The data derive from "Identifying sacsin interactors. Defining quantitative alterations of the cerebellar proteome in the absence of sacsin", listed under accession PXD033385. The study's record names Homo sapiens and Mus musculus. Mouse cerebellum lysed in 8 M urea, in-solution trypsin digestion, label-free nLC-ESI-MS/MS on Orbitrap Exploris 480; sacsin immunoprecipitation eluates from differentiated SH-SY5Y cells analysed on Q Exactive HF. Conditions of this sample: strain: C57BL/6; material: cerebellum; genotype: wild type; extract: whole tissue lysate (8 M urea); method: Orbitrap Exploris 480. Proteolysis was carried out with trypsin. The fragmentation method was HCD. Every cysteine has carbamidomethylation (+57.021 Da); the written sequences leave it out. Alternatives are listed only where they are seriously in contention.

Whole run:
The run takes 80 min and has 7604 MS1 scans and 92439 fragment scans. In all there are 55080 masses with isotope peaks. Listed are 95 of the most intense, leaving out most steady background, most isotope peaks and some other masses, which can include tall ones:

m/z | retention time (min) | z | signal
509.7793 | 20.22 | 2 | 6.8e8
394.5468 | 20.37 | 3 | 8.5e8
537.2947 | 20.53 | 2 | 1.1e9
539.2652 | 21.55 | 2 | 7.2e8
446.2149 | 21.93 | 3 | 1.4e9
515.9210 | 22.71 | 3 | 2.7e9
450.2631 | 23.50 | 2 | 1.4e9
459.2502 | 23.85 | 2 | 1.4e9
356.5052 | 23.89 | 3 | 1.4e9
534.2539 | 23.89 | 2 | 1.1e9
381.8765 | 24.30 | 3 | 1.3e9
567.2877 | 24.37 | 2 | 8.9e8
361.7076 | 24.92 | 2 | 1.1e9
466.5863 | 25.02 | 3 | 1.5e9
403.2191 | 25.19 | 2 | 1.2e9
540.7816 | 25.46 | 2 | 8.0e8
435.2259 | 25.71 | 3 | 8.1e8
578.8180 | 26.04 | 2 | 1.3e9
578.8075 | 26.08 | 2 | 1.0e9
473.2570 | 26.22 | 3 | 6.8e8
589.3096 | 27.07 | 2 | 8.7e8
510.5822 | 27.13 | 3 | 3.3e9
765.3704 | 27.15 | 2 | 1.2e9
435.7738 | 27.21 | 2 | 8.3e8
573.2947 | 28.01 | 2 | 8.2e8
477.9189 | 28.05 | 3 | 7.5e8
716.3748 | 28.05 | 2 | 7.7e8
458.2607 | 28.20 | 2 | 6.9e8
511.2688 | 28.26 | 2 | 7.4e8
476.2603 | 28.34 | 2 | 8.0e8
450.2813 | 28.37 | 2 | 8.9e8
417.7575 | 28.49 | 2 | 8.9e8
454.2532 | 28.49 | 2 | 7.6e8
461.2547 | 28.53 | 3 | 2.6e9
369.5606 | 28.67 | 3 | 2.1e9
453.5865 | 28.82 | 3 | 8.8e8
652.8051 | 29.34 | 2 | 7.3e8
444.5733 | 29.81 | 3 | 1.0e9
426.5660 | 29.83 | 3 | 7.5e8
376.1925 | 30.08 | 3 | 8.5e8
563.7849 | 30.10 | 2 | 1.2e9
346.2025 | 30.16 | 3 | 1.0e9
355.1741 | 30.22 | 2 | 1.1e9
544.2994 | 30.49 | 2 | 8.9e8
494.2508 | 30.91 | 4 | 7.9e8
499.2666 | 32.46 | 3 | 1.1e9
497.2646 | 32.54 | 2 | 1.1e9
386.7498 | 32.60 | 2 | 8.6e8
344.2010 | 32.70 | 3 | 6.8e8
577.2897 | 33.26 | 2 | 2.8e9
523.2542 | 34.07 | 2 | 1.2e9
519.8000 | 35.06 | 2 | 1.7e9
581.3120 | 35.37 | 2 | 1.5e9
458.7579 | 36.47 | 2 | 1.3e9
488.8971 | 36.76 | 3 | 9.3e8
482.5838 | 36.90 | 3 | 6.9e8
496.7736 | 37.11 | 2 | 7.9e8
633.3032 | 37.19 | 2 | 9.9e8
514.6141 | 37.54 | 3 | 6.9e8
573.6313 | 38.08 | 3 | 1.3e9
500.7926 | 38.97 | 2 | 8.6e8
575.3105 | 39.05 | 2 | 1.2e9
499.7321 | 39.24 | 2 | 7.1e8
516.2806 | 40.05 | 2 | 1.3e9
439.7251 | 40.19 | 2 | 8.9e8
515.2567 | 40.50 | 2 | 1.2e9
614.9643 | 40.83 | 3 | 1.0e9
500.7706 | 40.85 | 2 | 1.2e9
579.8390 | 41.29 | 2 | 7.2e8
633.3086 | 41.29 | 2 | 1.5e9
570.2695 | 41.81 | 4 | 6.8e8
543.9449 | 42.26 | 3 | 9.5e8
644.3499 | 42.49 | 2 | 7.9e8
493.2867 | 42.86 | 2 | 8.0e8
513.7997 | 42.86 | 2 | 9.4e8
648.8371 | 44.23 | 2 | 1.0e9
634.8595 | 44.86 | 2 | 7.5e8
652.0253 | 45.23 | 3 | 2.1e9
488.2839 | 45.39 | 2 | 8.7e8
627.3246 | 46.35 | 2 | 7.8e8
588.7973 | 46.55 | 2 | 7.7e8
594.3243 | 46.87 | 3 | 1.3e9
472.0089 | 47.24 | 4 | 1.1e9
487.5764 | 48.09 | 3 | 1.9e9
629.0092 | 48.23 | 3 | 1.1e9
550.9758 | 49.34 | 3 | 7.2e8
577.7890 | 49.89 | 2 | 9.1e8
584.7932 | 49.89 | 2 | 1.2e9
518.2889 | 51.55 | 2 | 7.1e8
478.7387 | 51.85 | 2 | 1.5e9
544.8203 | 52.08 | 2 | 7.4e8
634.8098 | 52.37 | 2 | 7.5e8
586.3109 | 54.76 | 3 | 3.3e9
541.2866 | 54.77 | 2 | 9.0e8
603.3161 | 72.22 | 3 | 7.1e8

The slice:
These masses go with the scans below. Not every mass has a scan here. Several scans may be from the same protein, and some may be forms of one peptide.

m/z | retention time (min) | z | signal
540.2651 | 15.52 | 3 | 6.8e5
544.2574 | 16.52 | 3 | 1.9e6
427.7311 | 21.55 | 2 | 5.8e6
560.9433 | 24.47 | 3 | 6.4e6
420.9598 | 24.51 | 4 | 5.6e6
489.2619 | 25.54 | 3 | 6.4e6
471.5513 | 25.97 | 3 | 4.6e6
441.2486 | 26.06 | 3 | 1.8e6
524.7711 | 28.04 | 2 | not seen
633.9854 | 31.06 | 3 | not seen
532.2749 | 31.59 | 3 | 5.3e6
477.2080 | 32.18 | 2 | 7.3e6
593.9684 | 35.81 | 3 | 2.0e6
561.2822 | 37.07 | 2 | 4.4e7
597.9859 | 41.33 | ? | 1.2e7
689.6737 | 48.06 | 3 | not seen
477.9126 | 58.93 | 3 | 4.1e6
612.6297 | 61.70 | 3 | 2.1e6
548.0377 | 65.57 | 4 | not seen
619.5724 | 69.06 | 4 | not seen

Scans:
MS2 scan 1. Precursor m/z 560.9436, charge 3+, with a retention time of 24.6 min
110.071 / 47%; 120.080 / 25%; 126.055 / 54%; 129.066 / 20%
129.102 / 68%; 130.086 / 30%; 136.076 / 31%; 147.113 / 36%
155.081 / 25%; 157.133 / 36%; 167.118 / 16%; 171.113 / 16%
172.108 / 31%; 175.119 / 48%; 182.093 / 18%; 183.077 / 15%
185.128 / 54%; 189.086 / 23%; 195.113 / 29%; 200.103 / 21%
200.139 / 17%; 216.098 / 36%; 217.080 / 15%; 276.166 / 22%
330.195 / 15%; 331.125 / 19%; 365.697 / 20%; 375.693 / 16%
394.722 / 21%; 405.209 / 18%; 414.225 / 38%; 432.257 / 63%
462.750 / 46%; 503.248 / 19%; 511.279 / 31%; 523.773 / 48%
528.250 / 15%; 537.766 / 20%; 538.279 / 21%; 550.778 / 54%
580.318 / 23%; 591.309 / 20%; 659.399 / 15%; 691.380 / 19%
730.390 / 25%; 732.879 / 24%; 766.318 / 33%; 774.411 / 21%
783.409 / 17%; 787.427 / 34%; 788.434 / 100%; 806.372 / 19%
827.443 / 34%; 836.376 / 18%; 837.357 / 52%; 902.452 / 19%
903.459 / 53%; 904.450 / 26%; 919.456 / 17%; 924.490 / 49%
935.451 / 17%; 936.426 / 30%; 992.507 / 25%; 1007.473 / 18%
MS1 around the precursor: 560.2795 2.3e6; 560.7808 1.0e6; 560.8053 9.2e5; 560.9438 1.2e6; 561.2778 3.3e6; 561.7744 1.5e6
Fragment ions:
147.113 → y1 +K
432.257 → y3 +ER
330.195 → y6^2 +GGL
774.411 → y7 +D
903.459 → y8 +E
732.879 → y12^2
217.080 → b2 +SE
129.102 → y1-H2O
130.086 → y1-NH3
189.086 → a2
136.076 → Y immonium
Top candidate: SEYRELEDGGLERK
How sure: very likely, 90%
Protein: Epoxide hydrolase 1 (Ephx1, Q9D379)

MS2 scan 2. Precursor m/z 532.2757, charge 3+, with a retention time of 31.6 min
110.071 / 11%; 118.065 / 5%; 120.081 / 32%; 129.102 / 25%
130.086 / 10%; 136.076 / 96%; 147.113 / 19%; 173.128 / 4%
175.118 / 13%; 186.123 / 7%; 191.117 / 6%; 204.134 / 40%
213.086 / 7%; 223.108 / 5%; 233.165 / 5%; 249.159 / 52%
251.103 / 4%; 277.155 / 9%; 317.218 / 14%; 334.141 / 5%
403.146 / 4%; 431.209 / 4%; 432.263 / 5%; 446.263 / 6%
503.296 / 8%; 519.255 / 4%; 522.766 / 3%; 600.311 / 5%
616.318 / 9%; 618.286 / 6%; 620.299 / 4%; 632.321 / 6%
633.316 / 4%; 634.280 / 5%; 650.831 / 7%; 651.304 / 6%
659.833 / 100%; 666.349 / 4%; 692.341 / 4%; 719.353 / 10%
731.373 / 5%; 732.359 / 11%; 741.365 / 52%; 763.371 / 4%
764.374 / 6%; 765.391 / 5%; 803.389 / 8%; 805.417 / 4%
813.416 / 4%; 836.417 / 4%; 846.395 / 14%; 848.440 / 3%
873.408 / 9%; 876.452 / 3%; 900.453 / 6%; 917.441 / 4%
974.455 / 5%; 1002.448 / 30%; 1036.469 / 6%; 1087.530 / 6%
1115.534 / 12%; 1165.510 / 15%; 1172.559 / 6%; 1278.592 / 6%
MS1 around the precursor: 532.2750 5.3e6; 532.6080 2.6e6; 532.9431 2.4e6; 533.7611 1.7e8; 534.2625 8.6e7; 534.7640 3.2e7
Fragment ions:
147.113 → y1 +K
204.134 → y2 +G
317.218 → y3 +I
446.263 → y4 +E
632.321 → y6 +GE
719.353 → y7 +S
616.318 → y12^2
659.833 → y13^2 +S
741.365 → y14^2 +Y
277.155 → b2 +LY
805.417 → b7
876.452 → b8 +A
1278.592 → b12
129.102 → y1-H2O
130.086 → y1-NH3
186.123 → y2-H2O
1115.534 → y11-NH3
650.831 → y13-H2O^2
732.359 → y14-H2O^2
249.159 → a2
223.108 → internal YS-CO
251.103 → internal YS
403.146 → internal SGEE
136.076 → Y immonium
Top candidate: LYSVRDAASGEEIGK
How sure: near certain, 99%
Protein: Thimet oligopeptidase (Thop1, Q8C1A5)

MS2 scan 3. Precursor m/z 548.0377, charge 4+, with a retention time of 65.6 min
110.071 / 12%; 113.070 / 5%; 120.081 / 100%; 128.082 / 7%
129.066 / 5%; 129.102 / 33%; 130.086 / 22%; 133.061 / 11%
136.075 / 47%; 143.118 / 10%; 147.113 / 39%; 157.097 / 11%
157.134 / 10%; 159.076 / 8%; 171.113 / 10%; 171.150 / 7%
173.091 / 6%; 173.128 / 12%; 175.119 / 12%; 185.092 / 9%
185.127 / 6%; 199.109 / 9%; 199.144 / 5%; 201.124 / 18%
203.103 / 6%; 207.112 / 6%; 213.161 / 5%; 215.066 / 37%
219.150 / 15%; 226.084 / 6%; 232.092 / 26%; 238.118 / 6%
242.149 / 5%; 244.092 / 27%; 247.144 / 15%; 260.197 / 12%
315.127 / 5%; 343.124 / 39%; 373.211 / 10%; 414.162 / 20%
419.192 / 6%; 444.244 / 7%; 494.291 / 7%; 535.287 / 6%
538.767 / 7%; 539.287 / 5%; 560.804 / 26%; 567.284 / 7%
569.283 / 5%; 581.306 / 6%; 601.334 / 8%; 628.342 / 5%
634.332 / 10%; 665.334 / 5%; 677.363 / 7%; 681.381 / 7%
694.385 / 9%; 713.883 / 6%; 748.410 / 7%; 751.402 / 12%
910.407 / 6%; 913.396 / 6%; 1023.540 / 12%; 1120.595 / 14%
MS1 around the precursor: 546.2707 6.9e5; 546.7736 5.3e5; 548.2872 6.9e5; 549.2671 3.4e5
Fragment ions:
147.113 → y1 +K
373.211 → y3 +PE
444.244 → y4 +A
581.306 → y5 +H
694.385 → y6 +L
1023.540 → y9 +SEI
1120.595 → y10 +P
560.804 → y10^2
634.332 → y11^2 +F
247.144 → b2 +VF
601.334 → b6
129.102 → y1-H2O
130.086 → y1-NH3
677.363 → y6-NH3
219.150 → a2
157.097 → internal PS-CO
159.076 → internal TG
171.113 → internal PT-CO
185.092 → internal PS
199.109 → internal PT
419.192 → internal PTGY
110.071 → H immonium
120.081 → F immonium
136.075 → Y immonium
Top candidate: VFVPTGYSAFPSEILHAPEK
How sure: near certain, 99%
Protein: Epoxide hydrolase 1 (Ephx1, Q9D379)

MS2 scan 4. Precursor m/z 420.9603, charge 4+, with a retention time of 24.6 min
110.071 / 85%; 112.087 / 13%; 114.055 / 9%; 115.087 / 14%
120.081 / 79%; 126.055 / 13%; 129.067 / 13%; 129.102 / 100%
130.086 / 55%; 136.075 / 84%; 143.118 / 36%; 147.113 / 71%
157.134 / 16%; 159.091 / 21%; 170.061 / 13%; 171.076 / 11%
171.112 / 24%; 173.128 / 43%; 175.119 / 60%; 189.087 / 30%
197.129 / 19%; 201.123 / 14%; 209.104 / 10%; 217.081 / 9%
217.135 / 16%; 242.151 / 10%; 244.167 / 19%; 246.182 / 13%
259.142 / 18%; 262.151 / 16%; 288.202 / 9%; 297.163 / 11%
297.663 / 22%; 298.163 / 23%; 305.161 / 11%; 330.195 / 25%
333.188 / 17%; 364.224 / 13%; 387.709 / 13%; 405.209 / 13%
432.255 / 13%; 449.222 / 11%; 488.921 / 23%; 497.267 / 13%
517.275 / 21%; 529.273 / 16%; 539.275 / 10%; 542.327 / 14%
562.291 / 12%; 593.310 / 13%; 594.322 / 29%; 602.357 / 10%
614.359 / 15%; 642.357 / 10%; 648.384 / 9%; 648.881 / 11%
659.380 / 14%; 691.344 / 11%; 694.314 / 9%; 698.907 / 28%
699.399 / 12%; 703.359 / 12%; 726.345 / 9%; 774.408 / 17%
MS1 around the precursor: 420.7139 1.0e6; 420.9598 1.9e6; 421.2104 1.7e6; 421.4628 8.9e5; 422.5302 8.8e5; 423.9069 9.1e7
Same neutral mass as scan 1, at another charge and at about the same time. Recurring here: that scan's b2, y1, y3, y6^2 and y7.
Fragment ions:
147.113 → y1 +K
432.255 → y3 +ER
602.357 → y5 +GL
659.380 → y6 +G
330.195 → y6^2
774.408 → y7 +D
387.709 → y7^2
488.921 → y12^3
217.081 → b2 +SE
129.102 → y1-H2O
130.086 → y1-NH3
642.357 → y6-NH3
189.087 → a2
112.087 → R-NH3 immonium
136.075 → Y immonium
Top candidate: SEYRELEDGGLERK
How sure: very likely, 90%
Protein: Epoxide hydrolase 1 (Ephx1, Q9D379)

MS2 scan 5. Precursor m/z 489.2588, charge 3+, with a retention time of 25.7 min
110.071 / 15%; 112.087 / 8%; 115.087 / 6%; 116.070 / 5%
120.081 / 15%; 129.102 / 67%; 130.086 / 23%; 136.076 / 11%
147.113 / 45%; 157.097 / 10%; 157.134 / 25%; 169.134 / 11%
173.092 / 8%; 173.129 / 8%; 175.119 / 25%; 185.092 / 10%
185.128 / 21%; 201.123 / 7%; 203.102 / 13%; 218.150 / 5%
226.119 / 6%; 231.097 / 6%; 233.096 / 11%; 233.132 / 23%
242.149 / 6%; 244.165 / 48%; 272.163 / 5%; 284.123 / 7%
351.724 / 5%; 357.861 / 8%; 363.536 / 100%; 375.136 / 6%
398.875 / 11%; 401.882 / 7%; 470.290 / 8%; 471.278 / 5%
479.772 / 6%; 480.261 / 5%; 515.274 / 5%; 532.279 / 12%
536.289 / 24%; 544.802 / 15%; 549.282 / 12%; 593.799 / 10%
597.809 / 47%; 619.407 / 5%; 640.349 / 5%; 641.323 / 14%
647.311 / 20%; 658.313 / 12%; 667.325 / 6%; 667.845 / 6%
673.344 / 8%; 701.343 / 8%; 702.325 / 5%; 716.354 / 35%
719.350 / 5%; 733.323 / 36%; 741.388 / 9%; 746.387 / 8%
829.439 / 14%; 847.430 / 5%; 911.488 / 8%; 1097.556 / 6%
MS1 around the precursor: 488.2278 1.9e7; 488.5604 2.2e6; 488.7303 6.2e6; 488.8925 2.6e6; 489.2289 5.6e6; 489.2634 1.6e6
Fragment ions:
147.113 → y1 +K
741.388 → y6
911.488 → y8 +GL
1097.556 → y10 +GE
549.282 → y10^2
597.809 → y11^2 +P
398.875 → y11^3
641.323 → y12^2 +S
185.128 → b2 +LA
272.163 → b3 +S
129.102 → y1-H2O
130.086 → y1-NH3
157.134 → a2
244.165 → a3
284.123 → internal PGE
110.071 → H immonium
Top candidate: LASPGEGLHQVTEK
How sure: very likely, 90%
Protein: Transcription factor HIVEP2 (Hivep2, Q3UHF7)

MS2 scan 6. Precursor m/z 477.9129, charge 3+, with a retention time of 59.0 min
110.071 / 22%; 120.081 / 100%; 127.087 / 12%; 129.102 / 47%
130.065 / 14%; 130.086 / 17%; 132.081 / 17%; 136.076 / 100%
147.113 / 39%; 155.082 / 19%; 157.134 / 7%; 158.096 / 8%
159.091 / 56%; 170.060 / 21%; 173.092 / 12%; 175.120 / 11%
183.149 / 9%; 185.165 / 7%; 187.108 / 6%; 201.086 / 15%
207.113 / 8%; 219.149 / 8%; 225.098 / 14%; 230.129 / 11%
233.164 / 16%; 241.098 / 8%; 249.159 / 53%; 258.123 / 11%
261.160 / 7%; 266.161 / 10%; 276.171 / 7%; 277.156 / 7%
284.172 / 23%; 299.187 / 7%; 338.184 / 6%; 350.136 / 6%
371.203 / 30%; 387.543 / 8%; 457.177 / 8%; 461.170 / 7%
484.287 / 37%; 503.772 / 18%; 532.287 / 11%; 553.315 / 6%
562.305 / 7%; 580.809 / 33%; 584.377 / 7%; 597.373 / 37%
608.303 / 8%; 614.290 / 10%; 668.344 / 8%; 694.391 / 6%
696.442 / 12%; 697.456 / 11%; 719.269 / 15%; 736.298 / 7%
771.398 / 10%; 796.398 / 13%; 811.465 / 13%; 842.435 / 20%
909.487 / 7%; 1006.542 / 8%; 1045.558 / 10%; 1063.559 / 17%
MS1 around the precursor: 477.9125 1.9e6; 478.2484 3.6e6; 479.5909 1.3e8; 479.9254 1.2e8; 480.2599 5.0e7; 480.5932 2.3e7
Fragment ions:
147.113 → y1 +K
284.172 → y2 +H
371.203 → y3 +S
484.287 → y4 +L
597.373 → y5 +L
299.187 → y5^2
696.442 → y6 +V
811.465 → y7 +D
1045.558 → y9 +SF
258.123 → b2 +WA
736.298 → b6
129.102 → y1-H2O
130.086 → y1-NH3
266.161 → y2-H2O
230.129 → a2
338.184 → internal LSH
350.136 → internal SFD
110.071 → H immonium
120.081 → F immonium
159.091 → W immonium
Top candidate: WAESFDVLLSHK
How sure: near certain, 99%
Protein: Regulator of G-protein signaling 8 (Rgs8, Q8BXT1)

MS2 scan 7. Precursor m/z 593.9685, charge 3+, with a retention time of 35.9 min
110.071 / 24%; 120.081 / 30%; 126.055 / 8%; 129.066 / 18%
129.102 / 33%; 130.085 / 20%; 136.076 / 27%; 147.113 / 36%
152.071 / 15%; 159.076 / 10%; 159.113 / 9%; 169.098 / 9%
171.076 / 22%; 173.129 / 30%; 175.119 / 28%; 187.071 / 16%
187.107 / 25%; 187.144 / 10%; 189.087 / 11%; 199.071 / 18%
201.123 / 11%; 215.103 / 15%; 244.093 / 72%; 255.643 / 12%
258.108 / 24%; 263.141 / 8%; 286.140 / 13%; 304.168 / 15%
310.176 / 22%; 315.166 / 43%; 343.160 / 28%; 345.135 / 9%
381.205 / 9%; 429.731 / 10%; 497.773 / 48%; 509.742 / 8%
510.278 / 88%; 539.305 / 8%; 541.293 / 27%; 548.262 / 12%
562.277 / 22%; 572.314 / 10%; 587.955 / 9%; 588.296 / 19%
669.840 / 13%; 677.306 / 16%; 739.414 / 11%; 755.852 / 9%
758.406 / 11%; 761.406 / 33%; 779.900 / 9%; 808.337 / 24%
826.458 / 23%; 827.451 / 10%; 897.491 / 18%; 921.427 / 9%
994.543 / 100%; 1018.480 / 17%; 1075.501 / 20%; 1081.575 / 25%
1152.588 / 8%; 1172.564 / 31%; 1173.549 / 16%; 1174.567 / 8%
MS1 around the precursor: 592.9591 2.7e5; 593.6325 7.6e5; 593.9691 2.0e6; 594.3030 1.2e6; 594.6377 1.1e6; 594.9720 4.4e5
Fragment ions:
175.119 → y1 +R
539.305 → y4 +NHL
739.414 → y6 +TV
826.458 → y7 +S
897.491 → y8 +A
994.543 → y9 +P
497.773 → y9^2
1081.575 → y10 +S
541.293 → y10^2
669.840 → y13^2 +DAA
129.066 → b2 +AG
244.093 → b3 +D
343.160 → b4 +V
315.166 → a4
588.296 → precursor-NH3^3
258.108 → internal DAA
286.140 → internal VDA
110.071 → H immonium
Top candidate: AGDVVDAASPASTVNHLR
How sure: near certain, 99%
Protein: Thimet oligopeptidase (Thop1, Q8C1A5)

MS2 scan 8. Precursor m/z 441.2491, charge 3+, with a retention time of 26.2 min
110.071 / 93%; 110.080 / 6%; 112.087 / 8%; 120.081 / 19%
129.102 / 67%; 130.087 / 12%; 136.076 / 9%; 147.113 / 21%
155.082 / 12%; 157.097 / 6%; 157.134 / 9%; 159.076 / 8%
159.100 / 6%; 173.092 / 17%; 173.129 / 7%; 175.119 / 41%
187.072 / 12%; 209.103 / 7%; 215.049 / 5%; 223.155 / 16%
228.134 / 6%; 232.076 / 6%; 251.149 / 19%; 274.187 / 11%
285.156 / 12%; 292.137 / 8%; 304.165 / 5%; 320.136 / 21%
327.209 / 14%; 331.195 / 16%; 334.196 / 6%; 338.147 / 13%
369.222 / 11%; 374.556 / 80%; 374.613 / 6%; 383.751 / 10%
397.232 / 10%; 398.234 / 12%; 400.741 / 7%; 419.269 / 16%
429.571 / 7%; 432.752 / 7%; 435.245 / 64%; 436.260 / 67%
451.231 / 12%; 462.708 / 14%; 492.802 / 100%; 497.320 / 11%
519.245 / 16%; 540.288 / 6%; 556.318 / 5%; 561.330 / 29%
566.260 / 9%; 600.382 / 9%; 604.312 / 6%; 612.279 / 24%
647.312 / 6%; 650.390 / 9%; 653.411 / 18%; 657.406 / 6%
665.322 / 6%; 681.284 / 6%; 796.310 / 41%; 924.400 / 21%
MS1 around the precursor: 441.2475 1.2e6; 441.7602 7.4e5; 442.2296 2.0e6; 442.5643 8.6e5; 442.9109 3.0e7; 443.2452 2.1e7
Fragment ions:
175.119 → y1 +R
304.165 → y2 +E
400.741 → y6^2
436.260 → y7^2 +A
492.802 → y8^2 +L
561.330 → y9^2 +H
374.556 → y9^3
398.234 → y10^3 +A
338.147 → b3 +EAH
451.231 → b4 +L
556.318 → y4-NH3
320.136 → b3-H2O
173.092 → a2
435.245 → precursor-H2O^3
209.103 → internal AH
223.155 → internal HL-CO
228.134 → internal NL
251.149 → internal HL
497.320 → internal NLRI
110.071 → H immonium
112.087 → R-NH3 immonium
Top candidate: EAHLANLRIER
How sure: near certain, 99%
Protein: ERC protein 2 (Erc2, Q6PH08)

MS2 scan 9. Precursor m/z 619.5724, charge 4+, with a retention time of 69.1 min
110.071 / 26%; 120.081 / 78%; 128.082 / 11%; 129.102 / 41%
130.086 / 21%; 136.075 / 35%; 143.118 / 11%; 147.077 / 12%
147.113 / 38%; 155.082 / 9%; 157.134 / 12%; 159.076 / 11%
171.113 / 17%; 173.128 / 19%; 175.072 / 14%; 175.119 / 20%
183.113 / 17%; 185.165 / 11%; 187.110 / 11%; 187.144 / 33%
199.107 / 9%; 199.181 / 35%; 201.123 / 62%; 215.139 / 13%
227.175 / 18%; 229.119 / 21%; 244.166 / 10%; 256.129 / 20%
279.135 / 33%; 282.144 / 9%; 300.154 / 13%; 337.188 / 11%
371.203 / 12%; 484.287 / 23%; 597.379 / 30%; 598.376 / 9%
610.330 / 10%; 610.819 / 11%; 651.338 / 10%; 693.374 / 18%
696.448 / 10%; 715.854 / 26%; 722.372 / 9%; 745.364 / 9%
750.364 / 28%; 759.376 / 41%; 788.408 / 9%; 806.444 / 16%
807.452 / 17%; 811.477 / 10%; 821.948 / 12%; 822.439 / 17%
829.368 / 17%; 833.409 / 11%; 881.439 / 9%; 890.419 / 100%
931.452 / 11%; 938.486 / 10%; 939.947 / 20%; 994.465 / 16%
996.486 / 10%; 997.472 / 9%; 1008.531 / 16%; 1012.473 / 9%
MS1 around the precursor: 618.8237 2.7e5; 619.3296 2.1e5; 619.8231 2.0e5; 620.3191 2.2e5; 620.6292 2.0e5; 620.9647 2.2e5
Relative to scan 6, the neutral mass is about 1043.54 Da heavier. Recurring here: that scan's y1, y3, y4, y5, y6 and y7.
Fragment ions:
147.113 → y1 +K
371.203 → y3 +SH
484.287 → y4 +L
597.379 → y5 +L
696.448 → y6 +V
811.477 → y7 +D
651.338 → b11^2
715.854 → b12^2 +E
759.376 → b13^2 +S
890.419 → b15^2 +FD
939.947 → b16^2 +V
996.486 → b17^2 +L
129.102 → y1-H2O
130.086 → y1-NH3
750.364 → b13-H2O^2
931.452 → b16-NH3^2
110.071 → H immonium
120.081 → F immonium
Top candidate: RLSTEEATRWAESFDVLLSHK
How sure: very likely, 90%
Protein: Regulator of G-protein signaling 8 (Rgs8, Q8BXT1)

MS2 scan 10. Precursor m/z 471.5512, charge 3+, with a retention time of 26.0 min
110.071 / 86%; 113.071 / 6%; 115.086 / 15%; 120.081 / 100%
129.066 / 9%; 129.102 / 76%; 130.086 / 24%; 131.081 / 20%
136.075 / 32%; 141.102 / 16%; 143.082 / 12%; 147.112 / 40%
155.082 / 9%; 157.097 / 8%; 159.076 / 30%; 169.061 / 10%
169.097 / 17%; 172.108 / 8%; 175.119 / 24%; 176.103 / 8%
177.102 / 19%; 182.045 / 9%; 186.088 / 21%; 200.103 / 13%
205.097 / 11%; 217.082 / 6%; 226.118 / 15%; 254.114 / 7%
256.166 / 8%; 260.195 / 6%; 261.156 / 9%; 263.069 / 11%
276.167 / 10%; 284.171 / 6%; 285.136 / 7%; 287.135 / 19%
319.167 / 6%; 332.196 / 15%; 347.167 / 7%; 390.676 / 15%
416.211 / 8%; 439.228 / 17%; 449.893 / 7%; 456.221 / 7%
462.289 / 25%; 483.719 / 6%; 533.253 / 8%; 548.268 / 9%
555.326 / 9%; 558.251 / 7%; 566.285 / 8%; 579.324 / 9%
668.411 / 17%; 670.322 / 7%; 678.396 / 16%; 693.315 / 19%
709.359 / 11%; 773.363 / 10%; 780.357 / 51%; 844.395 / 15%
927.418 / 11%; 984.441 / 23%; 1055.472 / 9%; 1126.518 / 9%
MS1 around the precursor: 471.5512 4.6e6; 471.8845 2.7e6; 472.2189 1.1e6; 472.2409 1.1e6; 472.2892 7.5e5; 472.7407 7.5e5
Fragment ions:
147.112 → y1 +K
261.156 → y2 +N
131.081 → y2^2
332.196 → y3 +A
693.315 → y6 +YT(-h2o)D
347.167 → y6^2
780.357 → y7 +S
390.676 → y7^2
927.418 → y8 +F
984.441 → y9 +G
1055.472 → y10 +A
1126.518 → y11 +A
159.076 → b2 +TG
287.135 → b3 +Q
129.102 → y1-H2O
130.086 → y1-NH3
483.719 → y9-H2O^2
115.086 → internal AA-CO
129.066 → internal AG
143.082 → internal AA
172.108 → internal QA-CO
177.102 → internal GF-CO
186.088 → internal GQ
200.103 → internal QA
205.097 → internal GF
120.081 → F immonium
136.075 → Y immonium
Top candidate: TGQAAGFSYT(-h2o)DANK
How sure: long shot, 35%
Close rivals: TGQAAGFS(-h2o)YTDANK (long shot, 30%); TGQAAGFSYTD(-h2o)ANK (long shot, 10%); something unlisted (long shot, 25%)
The site of the modification is ambiguous.
Protein: Cytochrome c, somatic (Cycs, P62897), if the peptide is right

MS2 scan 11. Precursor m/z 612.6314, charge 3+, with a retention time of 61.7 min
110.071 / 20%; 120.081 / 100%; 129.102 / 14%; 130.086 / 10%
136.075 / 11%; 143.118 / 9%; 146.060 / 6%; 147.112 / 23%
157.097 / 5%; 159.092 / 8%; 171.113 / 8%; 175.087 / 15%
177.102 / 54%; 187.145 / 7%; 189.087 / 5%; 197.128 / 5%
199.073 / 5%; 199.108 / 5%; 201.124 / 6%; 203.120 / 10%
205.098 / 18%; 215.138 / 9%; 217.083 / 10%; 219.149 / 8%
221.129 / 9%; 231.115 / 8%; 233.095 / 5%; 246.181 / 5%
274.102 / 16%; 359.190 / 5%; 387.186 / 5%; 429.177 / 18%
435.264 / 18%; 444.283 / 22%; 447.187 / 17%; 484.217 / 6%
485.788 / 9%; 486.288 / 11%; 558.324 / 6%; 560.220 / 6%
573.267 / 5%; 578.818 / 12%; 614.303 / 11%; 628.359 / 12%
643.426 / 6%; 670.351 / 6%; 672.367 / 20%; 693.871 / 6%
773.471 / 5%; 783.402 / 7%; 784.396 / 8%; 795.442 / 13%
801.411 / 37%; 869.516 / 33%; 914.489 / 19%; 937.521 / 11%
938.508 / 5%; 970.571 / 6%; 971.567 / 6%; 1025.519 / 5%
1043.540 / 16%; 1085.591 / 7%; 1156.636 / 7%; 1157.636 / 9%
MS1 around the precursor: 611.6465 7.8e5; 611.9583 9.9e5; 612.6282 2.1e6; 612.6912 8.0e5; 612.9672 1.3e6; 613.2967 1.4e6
Fragment ions:
147.112 → y1 +K
246.181 → y2 +V
444.283 → y4 +PT
558.324 → y5 +N
672.367 → y6 +N
801.411 → y7 +E
914.489 → y8 +I
1043.540 → y9 +E
205.098 → b2 +GF
129.102 → y1-H2O
130.086 → y1-NH3
783.402 → y7-H2O
784.396 → y7-NH3
1025.519 → y9-H2O
614.303 → y10-H2O^2
573.267 → b6-H2O
177.102 → a2
143.118 → internal GL-CO
171.113 → internal GL
189.087 → internal SE-CO
199.073 → internal SE-H2O
199.108 → internal PT
201.124 → internal TV
217.083 → internal SE
274.102 → internal SEG
387.186 → internal SEGL
120.081 → F immonium
159.092 → W immonium
Top candidate: GFSEGLW(ox)EIENNPTVK
How sure: likely, 75%
Close rivals: something unlisted (long shot, 25%)
Protein: Hepatoma-derived growth factor (Hdgf, P51859), if the peptide is right

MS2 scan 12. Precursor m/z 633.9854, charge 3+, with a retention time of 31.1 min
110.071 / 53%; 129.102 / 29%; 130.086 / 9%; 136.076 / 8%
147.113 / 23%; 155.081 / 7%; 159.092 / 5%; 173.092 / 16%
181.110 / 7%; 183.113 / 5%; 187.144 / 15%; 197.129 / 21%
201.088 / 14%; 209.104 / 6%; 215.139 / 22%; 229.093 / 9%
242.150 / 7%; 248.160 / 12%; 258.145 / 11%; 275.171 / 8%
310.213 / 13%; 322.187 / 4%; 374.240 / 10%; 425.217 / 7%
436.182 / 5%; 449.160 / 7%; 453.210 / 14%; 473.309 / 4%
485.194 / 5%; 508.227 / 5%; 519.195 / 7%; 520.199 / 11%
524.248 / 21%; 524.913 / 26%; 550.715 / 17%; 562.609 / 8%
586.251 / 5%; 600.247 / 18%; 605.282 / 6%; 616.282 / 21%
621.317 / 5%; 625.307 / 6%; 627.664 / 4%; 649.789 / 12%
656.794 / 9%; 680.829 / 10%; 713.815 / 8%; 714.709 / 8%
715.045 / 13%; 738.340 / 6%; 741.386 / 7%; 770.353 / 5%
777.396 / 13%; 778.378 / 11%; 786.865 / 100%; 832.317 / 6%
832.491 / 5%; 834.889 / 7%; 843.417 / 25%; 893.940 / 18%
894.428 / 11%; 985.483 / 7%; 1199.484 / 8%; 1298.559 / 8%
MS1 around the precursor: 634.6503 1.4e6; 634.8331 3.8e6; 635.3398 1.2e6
Fragment ions:
147.113 → y1 +K
275.171 → y2 +Q
374.240 → y3 +V
473.309 → y4 +V
680.829 → y11^2
738.340 → y12^2 +D
786.865 → y13^2 +P
524.913 → y13^3
843.417 → y14^2 +L
562.609 → y14^3
893.940 → y15^2 +T
215.139 → b2 +LT
129.102 → y1-H2O
130.086 → y1-NH3
258.145 → y2-NH3
834.889 → y14-NH3^2
197.129 → b2-H2O
310.213 → b3-H2O
187.144 → a2
519.195 → internal CRSD
110.071 → H immonium
Top candidate: LTLPDTCRSDHMVVQK
How sure: near certain, 99%
Protein: AP-3 complex subunit beta-2 (Ap3b2, Q9JME5)

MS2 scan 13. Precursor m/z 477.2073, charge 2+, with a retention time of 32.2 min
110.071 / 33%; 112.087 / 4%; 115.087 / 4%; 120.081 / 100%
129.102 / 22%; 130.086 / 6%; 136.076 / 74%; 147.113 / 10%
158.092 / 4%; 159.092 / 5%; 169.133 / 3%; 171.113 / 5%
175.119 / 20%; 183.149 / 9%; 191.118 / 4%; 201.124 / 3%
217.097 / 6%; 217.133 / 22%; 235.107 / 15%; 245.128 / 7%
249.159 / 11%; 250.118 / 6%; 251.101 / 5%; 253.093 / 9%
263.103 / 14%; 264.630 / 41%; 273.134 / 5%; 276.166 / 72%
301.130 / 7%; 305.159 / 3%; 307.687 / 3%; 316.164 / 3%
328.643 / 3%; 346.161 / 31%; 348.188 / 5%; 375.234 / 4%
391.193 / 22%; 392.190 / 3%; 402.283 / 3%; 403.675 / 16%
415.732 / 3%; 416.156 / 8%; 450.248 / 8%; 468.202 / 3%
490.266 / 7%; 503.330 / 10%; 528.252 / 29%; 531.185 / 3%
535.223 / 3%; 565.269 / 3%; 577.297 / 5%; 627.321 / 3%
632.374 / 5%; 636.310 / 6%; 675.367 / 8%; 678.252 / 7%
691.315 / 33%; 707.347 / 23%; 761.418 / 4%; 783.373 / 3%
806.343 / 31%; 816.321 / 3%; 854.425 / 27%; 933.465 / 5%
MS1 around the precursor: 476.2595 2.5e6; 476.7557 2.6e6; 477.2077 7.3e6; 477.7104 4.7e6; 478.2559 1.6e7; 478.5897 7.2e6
Fragment ions:
175.119 → y1 +R
276.166 → y2 +T
391.193 → y3 +D
528.252 → y4 +H
264.630 → y4^2
691.315 → y5 +Y
346.161 → y5^2
806.343 → y6 +D
403.675 → y6^2
263.103 → b2 +FD
678.252 → b5 +YHD
158.092 → y1-NH3
235.107 → a2
468.202 → precursor-H2O^2
253.093 → internal HD
273.134 → internal YH-CO
301.130 → internal YH
416.156 → internal DYH
531.185 → internal DYHD
110.071 → H immonium
112.087 → R-NH3 immonium
120.081 → F immonium
136.076 → Y immonium
Top candidate: FDYHDTR
How sure: near certain, 99%
Protein: Septin-8 (Septin8, Q8CHH9)

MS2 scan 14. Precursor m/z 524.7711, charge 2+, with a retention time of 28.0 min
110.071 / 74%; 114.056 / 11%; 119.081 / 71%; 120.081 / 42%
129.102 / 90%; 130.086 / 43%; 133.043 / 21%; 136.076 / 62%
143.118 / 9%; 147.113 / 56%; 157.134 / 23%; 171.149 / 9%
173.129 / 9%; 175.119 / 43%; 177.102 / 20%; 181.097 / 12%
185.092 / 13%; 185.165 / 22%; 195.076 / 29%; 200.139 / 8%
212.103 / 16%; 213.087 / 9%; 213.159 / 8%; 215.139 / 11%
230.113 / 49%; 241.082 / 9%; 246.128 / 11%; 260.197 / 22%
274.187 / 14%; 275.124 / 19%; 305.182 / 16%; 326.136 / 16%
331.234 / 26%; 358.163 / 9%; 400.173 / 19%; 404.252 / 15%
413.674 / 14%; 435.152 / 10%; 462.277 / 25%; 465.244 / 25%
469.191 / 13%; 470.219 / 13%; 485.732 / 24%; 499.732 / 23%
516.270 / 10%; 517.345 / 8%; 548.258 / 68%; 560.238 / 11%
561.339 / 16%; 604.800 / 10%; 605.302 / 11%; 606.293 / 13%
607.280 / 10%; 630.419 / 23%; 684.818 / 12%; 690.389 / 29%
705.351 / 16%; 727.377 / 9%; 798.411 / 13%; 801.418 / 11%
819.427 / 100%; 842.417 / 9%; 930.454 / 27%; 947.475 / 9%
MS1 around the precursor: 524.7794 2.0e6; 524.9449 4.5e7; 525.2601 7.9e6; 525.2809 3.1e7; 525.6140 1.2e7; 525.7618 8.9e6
Fragment ions:
147.113 → y1 +K
260.197 → y2 +L
331.234 → y3 +A
462.277 → y4 +M
561.339 → y5 +V
690.389 → y6 +E
819.427 → y7 +E
947.475 → y8 +Q
230.113 → b2 +TQ
129.102 → y1-H2O
130.086 → y1-NH3
801.418 → y7-H2O
930.454 → y8-NH3
465.244 → y8-H2O^2
212.103 → b2-H2O
213.087 → b2-NH3
358.163 → internal EEV
Top candidate: TQEEVMALK
How sure: near certain, 99%
Protein: ERC protein 2 (Erc2, Q6PH08)

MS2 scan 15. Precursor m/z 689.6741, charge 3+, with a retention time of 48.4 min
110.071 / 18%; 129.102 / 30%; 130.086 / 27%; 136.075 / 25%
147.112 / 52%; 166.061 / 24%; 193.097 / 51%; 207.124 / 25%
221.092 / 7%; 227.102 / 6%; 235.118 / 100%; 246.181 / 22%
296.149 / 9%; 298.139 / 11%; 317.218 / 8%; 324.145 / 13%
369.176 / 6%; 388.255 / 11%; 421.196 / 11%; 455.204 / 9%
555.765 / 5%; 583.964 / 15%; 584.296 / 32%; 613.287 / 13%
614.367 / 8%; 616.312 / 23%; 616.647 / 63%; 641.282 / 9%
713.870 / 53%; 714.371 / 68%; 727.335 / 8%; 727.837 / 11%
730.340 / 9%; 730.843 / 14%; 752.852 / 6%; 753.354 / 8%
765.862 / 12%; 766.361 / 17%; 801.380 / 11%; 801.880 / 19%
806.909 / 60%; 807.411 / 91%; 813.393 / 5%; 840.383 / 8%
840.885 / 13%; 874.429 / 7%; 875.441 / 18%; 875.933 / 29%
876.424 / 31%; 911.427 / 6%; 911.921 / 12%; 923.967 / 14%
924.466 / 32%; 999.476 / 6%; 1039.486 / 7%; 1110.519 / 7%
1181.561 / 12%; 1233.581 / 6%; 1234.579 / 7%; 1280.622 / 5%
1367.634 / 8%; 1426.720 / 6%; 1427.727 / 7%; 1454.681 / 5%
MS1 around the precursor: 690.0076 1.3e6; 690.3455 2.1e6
Fragment ions:
147.112 → y1 +K
246.181 → y2 +V
317.218 → y3 +A
388.255 → y4 +A
874.429 → y8
1426.720 → y13
713.870 → y13^2
806.909 → y14^2 +W
875.441 → y15^2 +H
583.964 → y15^3
923.967 → y16^2 +P
616.312 → y16^3
221.092 → b2 +GY
455.204 → b4 +PH
641.282 → b5 +W
727.335 → b12^2
840.383 → b14^2 +PE
911.427 → b16^2 +AA
129.102 → y1-H2O
130.086 → y1-NH3
193.097 → a2
613.287 → a5
298.139 → internal PEA
369.176 → internal PEAA
421.196 → internal PHW
110.071 → H immonium
136.075 → Y immonium
714.371 → y13^2 isotope
727.837 → b12^2 isotope
807.411 → y14^2 isotope
840.885 → b14^2 isotope
911.921 → b16^2 isotope
1427.727 → y13 isotope
Top candidate: GYPHWPARIDEMPEAAVK
How sure: near certain, 99%
Protein: Hepatoma-derived growth factor (Hdgf, P51859)

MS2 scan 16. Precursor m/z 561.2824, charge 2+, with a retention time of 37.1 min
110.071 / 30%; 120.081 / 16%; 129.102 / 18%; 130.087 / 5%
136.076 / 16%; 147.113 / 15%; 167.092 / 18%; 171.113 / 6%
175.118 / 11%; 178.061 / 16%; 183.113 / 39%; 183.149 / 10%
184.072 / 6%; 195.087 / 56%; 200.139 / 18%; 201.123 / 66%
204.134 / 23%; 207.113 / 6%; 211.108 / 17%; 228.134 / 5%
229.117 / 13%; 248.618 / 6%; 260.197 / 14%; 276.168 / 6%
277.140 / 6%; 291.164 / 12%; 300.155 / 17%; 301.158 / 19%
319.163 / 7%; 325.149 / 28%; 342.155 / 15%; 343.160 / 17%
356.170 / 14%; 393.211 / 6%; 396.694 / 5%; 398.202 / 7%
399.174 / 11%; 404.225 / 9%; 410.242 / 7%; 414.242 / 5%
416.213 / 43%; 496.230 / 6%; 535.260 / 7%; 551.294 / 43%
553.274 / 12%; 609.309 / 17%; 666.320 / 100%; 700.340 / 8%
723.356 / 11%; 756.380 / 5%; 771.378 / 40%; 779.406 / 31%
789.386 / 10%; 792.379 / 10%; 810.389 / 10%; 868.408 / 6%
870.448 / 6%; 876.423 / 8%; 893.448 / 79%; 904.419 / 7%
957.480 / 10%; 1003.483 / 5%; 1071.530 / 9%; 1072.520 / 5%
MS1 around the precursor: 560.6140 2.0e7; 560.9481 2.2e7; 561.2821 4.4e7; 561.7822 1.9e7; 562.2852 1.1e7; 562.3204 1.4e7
Fragment ions:
175.118 → y1 +R
276.168 → y2 +T
404.225 → y3 +Q
551.294 → y4 +F
666.320 → y5 +D
779.406 → y6 +I
893.448 → y7 +N
229.117 → b2 +EV
343.160 → b3 +N
876.423 → y7-NH3
211.108 → b2-H2O
325.149 → b3-H2O
201.123 → a2
200.139 → internal NI-CO
228.134 → internal NI
120.081 → F immonium
Top candidate: EVNIDFQTR
How sure: near certain, 99%
Protein: Regulator of G-protein signaling 8 (Rgs8, Q8BXT1)

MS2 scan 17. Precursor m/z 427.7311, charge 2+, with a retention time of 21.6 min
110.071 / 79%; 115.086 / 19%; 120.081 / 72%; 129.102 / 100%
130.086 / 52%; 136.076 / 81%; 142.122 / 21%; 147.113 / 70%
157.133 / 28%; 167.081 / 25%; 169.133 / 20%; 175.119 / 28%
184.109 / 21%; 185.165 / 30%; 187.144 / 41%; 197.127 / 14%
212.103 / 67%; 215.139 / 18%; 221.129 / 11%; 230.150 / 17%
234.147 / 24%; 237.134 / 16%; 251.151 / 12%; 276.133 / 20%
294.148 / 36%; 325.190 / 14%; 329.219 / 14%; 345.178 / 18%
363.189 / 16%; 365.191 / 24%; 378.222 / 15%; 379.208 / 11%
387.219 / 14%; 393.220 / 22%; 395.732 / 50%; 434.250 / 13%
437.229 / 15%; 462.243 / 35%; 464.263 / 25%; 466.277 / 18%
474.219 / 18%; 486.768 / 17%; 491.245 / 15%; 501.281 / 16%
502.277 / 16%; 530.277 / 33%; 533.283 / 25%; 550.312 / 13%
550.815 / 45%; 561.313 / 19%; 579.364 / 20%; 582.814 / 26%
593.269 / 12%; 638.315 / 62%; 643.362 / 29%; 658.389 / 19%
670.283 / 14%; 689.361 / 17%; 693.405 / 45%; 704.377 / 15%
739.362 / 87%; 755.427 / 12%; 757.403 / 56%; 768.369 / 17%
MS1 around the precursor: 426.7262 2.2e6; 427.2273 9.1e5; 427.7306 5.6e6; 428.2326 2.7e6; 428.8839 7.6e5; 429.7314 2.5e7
Fragment ions:
147.113 → y1 +K
294.148 → y2 +M(ox)
530.277 → y4 +VH
643.362 → y5 +L
212.103 → b2 +NP
325.190 → b3 +L
561.313 → b5 +VH
129.102 → y1-H2O
130.086 → y1-NH3
230.150 → y2-CH4SO
466.277 → y4-CH4SO
579.364 → y5-CH4SO
184.109 → a2
395.732 → precursor-CH4SO^2
110.071 → H immonium
Top candidate: NPLVHM(ox)K
How sure: likely, 75%
Close rivals: PNLVHM(ox)K (long shot, 10%); something unlisted (long shot, 15%)
The peaks leave doubt about the order of one residue pair.
Protein: Cilia- and flagella-associated protein 44 (Cfap44, E9Q5M6), if the peptide is right

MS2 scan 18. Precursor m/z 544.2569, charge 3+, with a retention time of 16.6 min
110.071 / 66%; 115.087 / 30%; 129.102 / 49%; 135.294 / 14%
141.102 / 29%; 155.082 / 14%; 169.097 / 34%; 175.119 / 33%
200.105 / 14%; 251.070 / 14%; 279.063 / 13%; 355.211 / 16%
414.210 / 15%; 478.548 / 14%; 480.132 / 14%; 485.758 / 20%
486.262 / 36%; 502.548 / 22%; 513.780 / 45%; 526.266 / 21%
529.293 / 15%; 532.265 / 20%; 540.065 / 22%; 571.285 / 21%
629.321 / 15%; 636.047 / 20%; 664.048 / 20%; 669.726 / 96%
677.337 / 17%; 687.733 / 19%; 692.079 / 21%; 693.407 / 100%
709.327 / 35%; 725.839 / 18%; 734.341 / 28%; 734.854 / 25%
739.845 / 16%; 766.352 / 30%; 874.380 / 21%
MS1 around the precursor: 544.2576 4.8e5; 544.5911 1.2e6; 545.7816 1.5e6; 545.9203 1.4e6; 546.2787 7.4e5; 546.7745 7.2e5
Fragment ions:
175.119 → y1 +R
200.105 → y3^2 +HS
513.780 → y8^2
571.285 → y9^2 +D
709.327 → y11^2 +M(ox)E
766.352 → y12^2 +N
414.210 → internal REQ
110.071 → H immonium
Top candidate: VNM(ox)EDLREQTHSR
How sure: near certain, 98%
Protein: Septin-8 (Septin8, Q8CHH9)

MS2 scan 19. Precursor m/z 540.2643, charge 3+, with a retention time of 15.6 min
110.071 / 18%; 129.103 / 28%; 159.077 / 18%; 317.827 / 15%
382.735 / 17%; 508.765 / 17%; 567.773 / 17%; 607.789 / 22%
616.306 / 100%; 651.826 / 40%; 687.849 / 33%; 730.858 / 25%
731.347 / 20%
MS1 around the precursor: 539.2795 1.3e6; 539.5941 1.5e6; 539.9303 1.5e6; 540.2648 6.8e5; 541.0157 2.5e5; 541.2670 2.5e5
Fragment ions:
616.306 → y12^2
651.826 → y13^2 +A
730.858 → y15^2 +SA
159.077 → b2 +AS
607.789 → y12-NH3^2
Top candidate: ASSAAPSGSGEAESVRR
How sure: very likely, 90%
Protein: Pantothenate kinase 2, mitochondrial (Pank2, Q7M753)

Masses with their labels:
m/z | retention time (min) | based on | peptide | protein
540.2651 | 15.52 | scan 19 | ASSAAPSGSGEAESVRR | Pank2
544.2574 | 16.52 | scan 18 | VNM(ox)EDLREQTHSR | Septin8
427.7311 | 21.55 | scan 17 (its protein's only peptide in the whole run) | NPLVHM(ox)K (uncertain) | Cfap44, if the peptide is right (rests on one peptide)
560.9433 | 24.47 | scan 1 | SEYRELEDGGLERK | Ephx1
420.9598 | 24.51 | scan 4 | SEYRELEDGGLERK | Ephx1
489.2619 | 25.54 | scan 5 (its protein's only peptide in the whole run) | LASPGEGLHQVTEK | Hivep2 (rests on one peptide)
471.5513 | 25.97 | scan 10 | TGQAAGFSYT(-h2o)DANK (only a guess) | Cycs, if the peptide is right
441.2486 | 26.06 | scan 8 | EAHLANLRIER | Erc2
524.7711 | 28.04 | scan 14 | TQEEVMALK | Erc2
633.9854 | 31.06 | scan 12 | LTLPDTCRSDHMVVQK | Ap3b2
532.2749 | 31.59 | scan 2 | LYSVRDAASGEEIGK | Thop1
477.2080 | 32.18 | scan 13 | FDYHDTR | Septin8
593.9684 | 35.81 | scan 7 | AGDVVDAASPASTVNHLR | Thop1
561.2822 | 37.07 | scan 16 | EVNIDFQTR | Rgs8
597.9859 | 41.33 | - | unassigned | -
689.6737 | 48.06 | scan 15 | GYPHWPARIDEMPEAAVK | Hdgf
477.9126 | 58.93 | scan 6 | WAESFDVLLSHK | Rgs8
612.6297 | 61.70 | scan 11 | GFSEGLW(ox)EIENNPTVK (uncertain) | Hdgf, if the peptide is right
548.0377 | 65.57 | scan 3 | VFVPTGYSAFPSEILHAPEK | Ephx1
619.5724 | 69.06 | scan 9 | RLSTEEATRWAESFDVLLSHK | Rgs8

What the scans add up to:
- Scans 1, 3 and 4: 2 peptides of Epoxide hydrolase 1 (Ephx1, Q9D379). These scans cover residues 335-348 and 392-411 of its 455 residues.
- Scans 2 and 7: 2 peptides of Thimet oligopeptidase (Thop1, Q8C1A5). These scans cover residues 8-25 and 396-410 of its 687 residues.
- Scans 6, 9 and 16: 3 peptides of Regulator of G-protein signaling 8 (Rgs8, Q8BXT1). These scans cover residues 44-64 and 120-128 of its 180 residues.
- Scans 8 and 14: 2 peptides of ERC protein 2 (Erc2, Q6PH08). These scans cover residues 834-844 and 883-891 of its 957 residues.
- Scans 13 and 18: 2 peptides of Septin-8 (Septin8, Q8CHH9). These scans cover residues 143-149 and 283-295 of its 429 residues.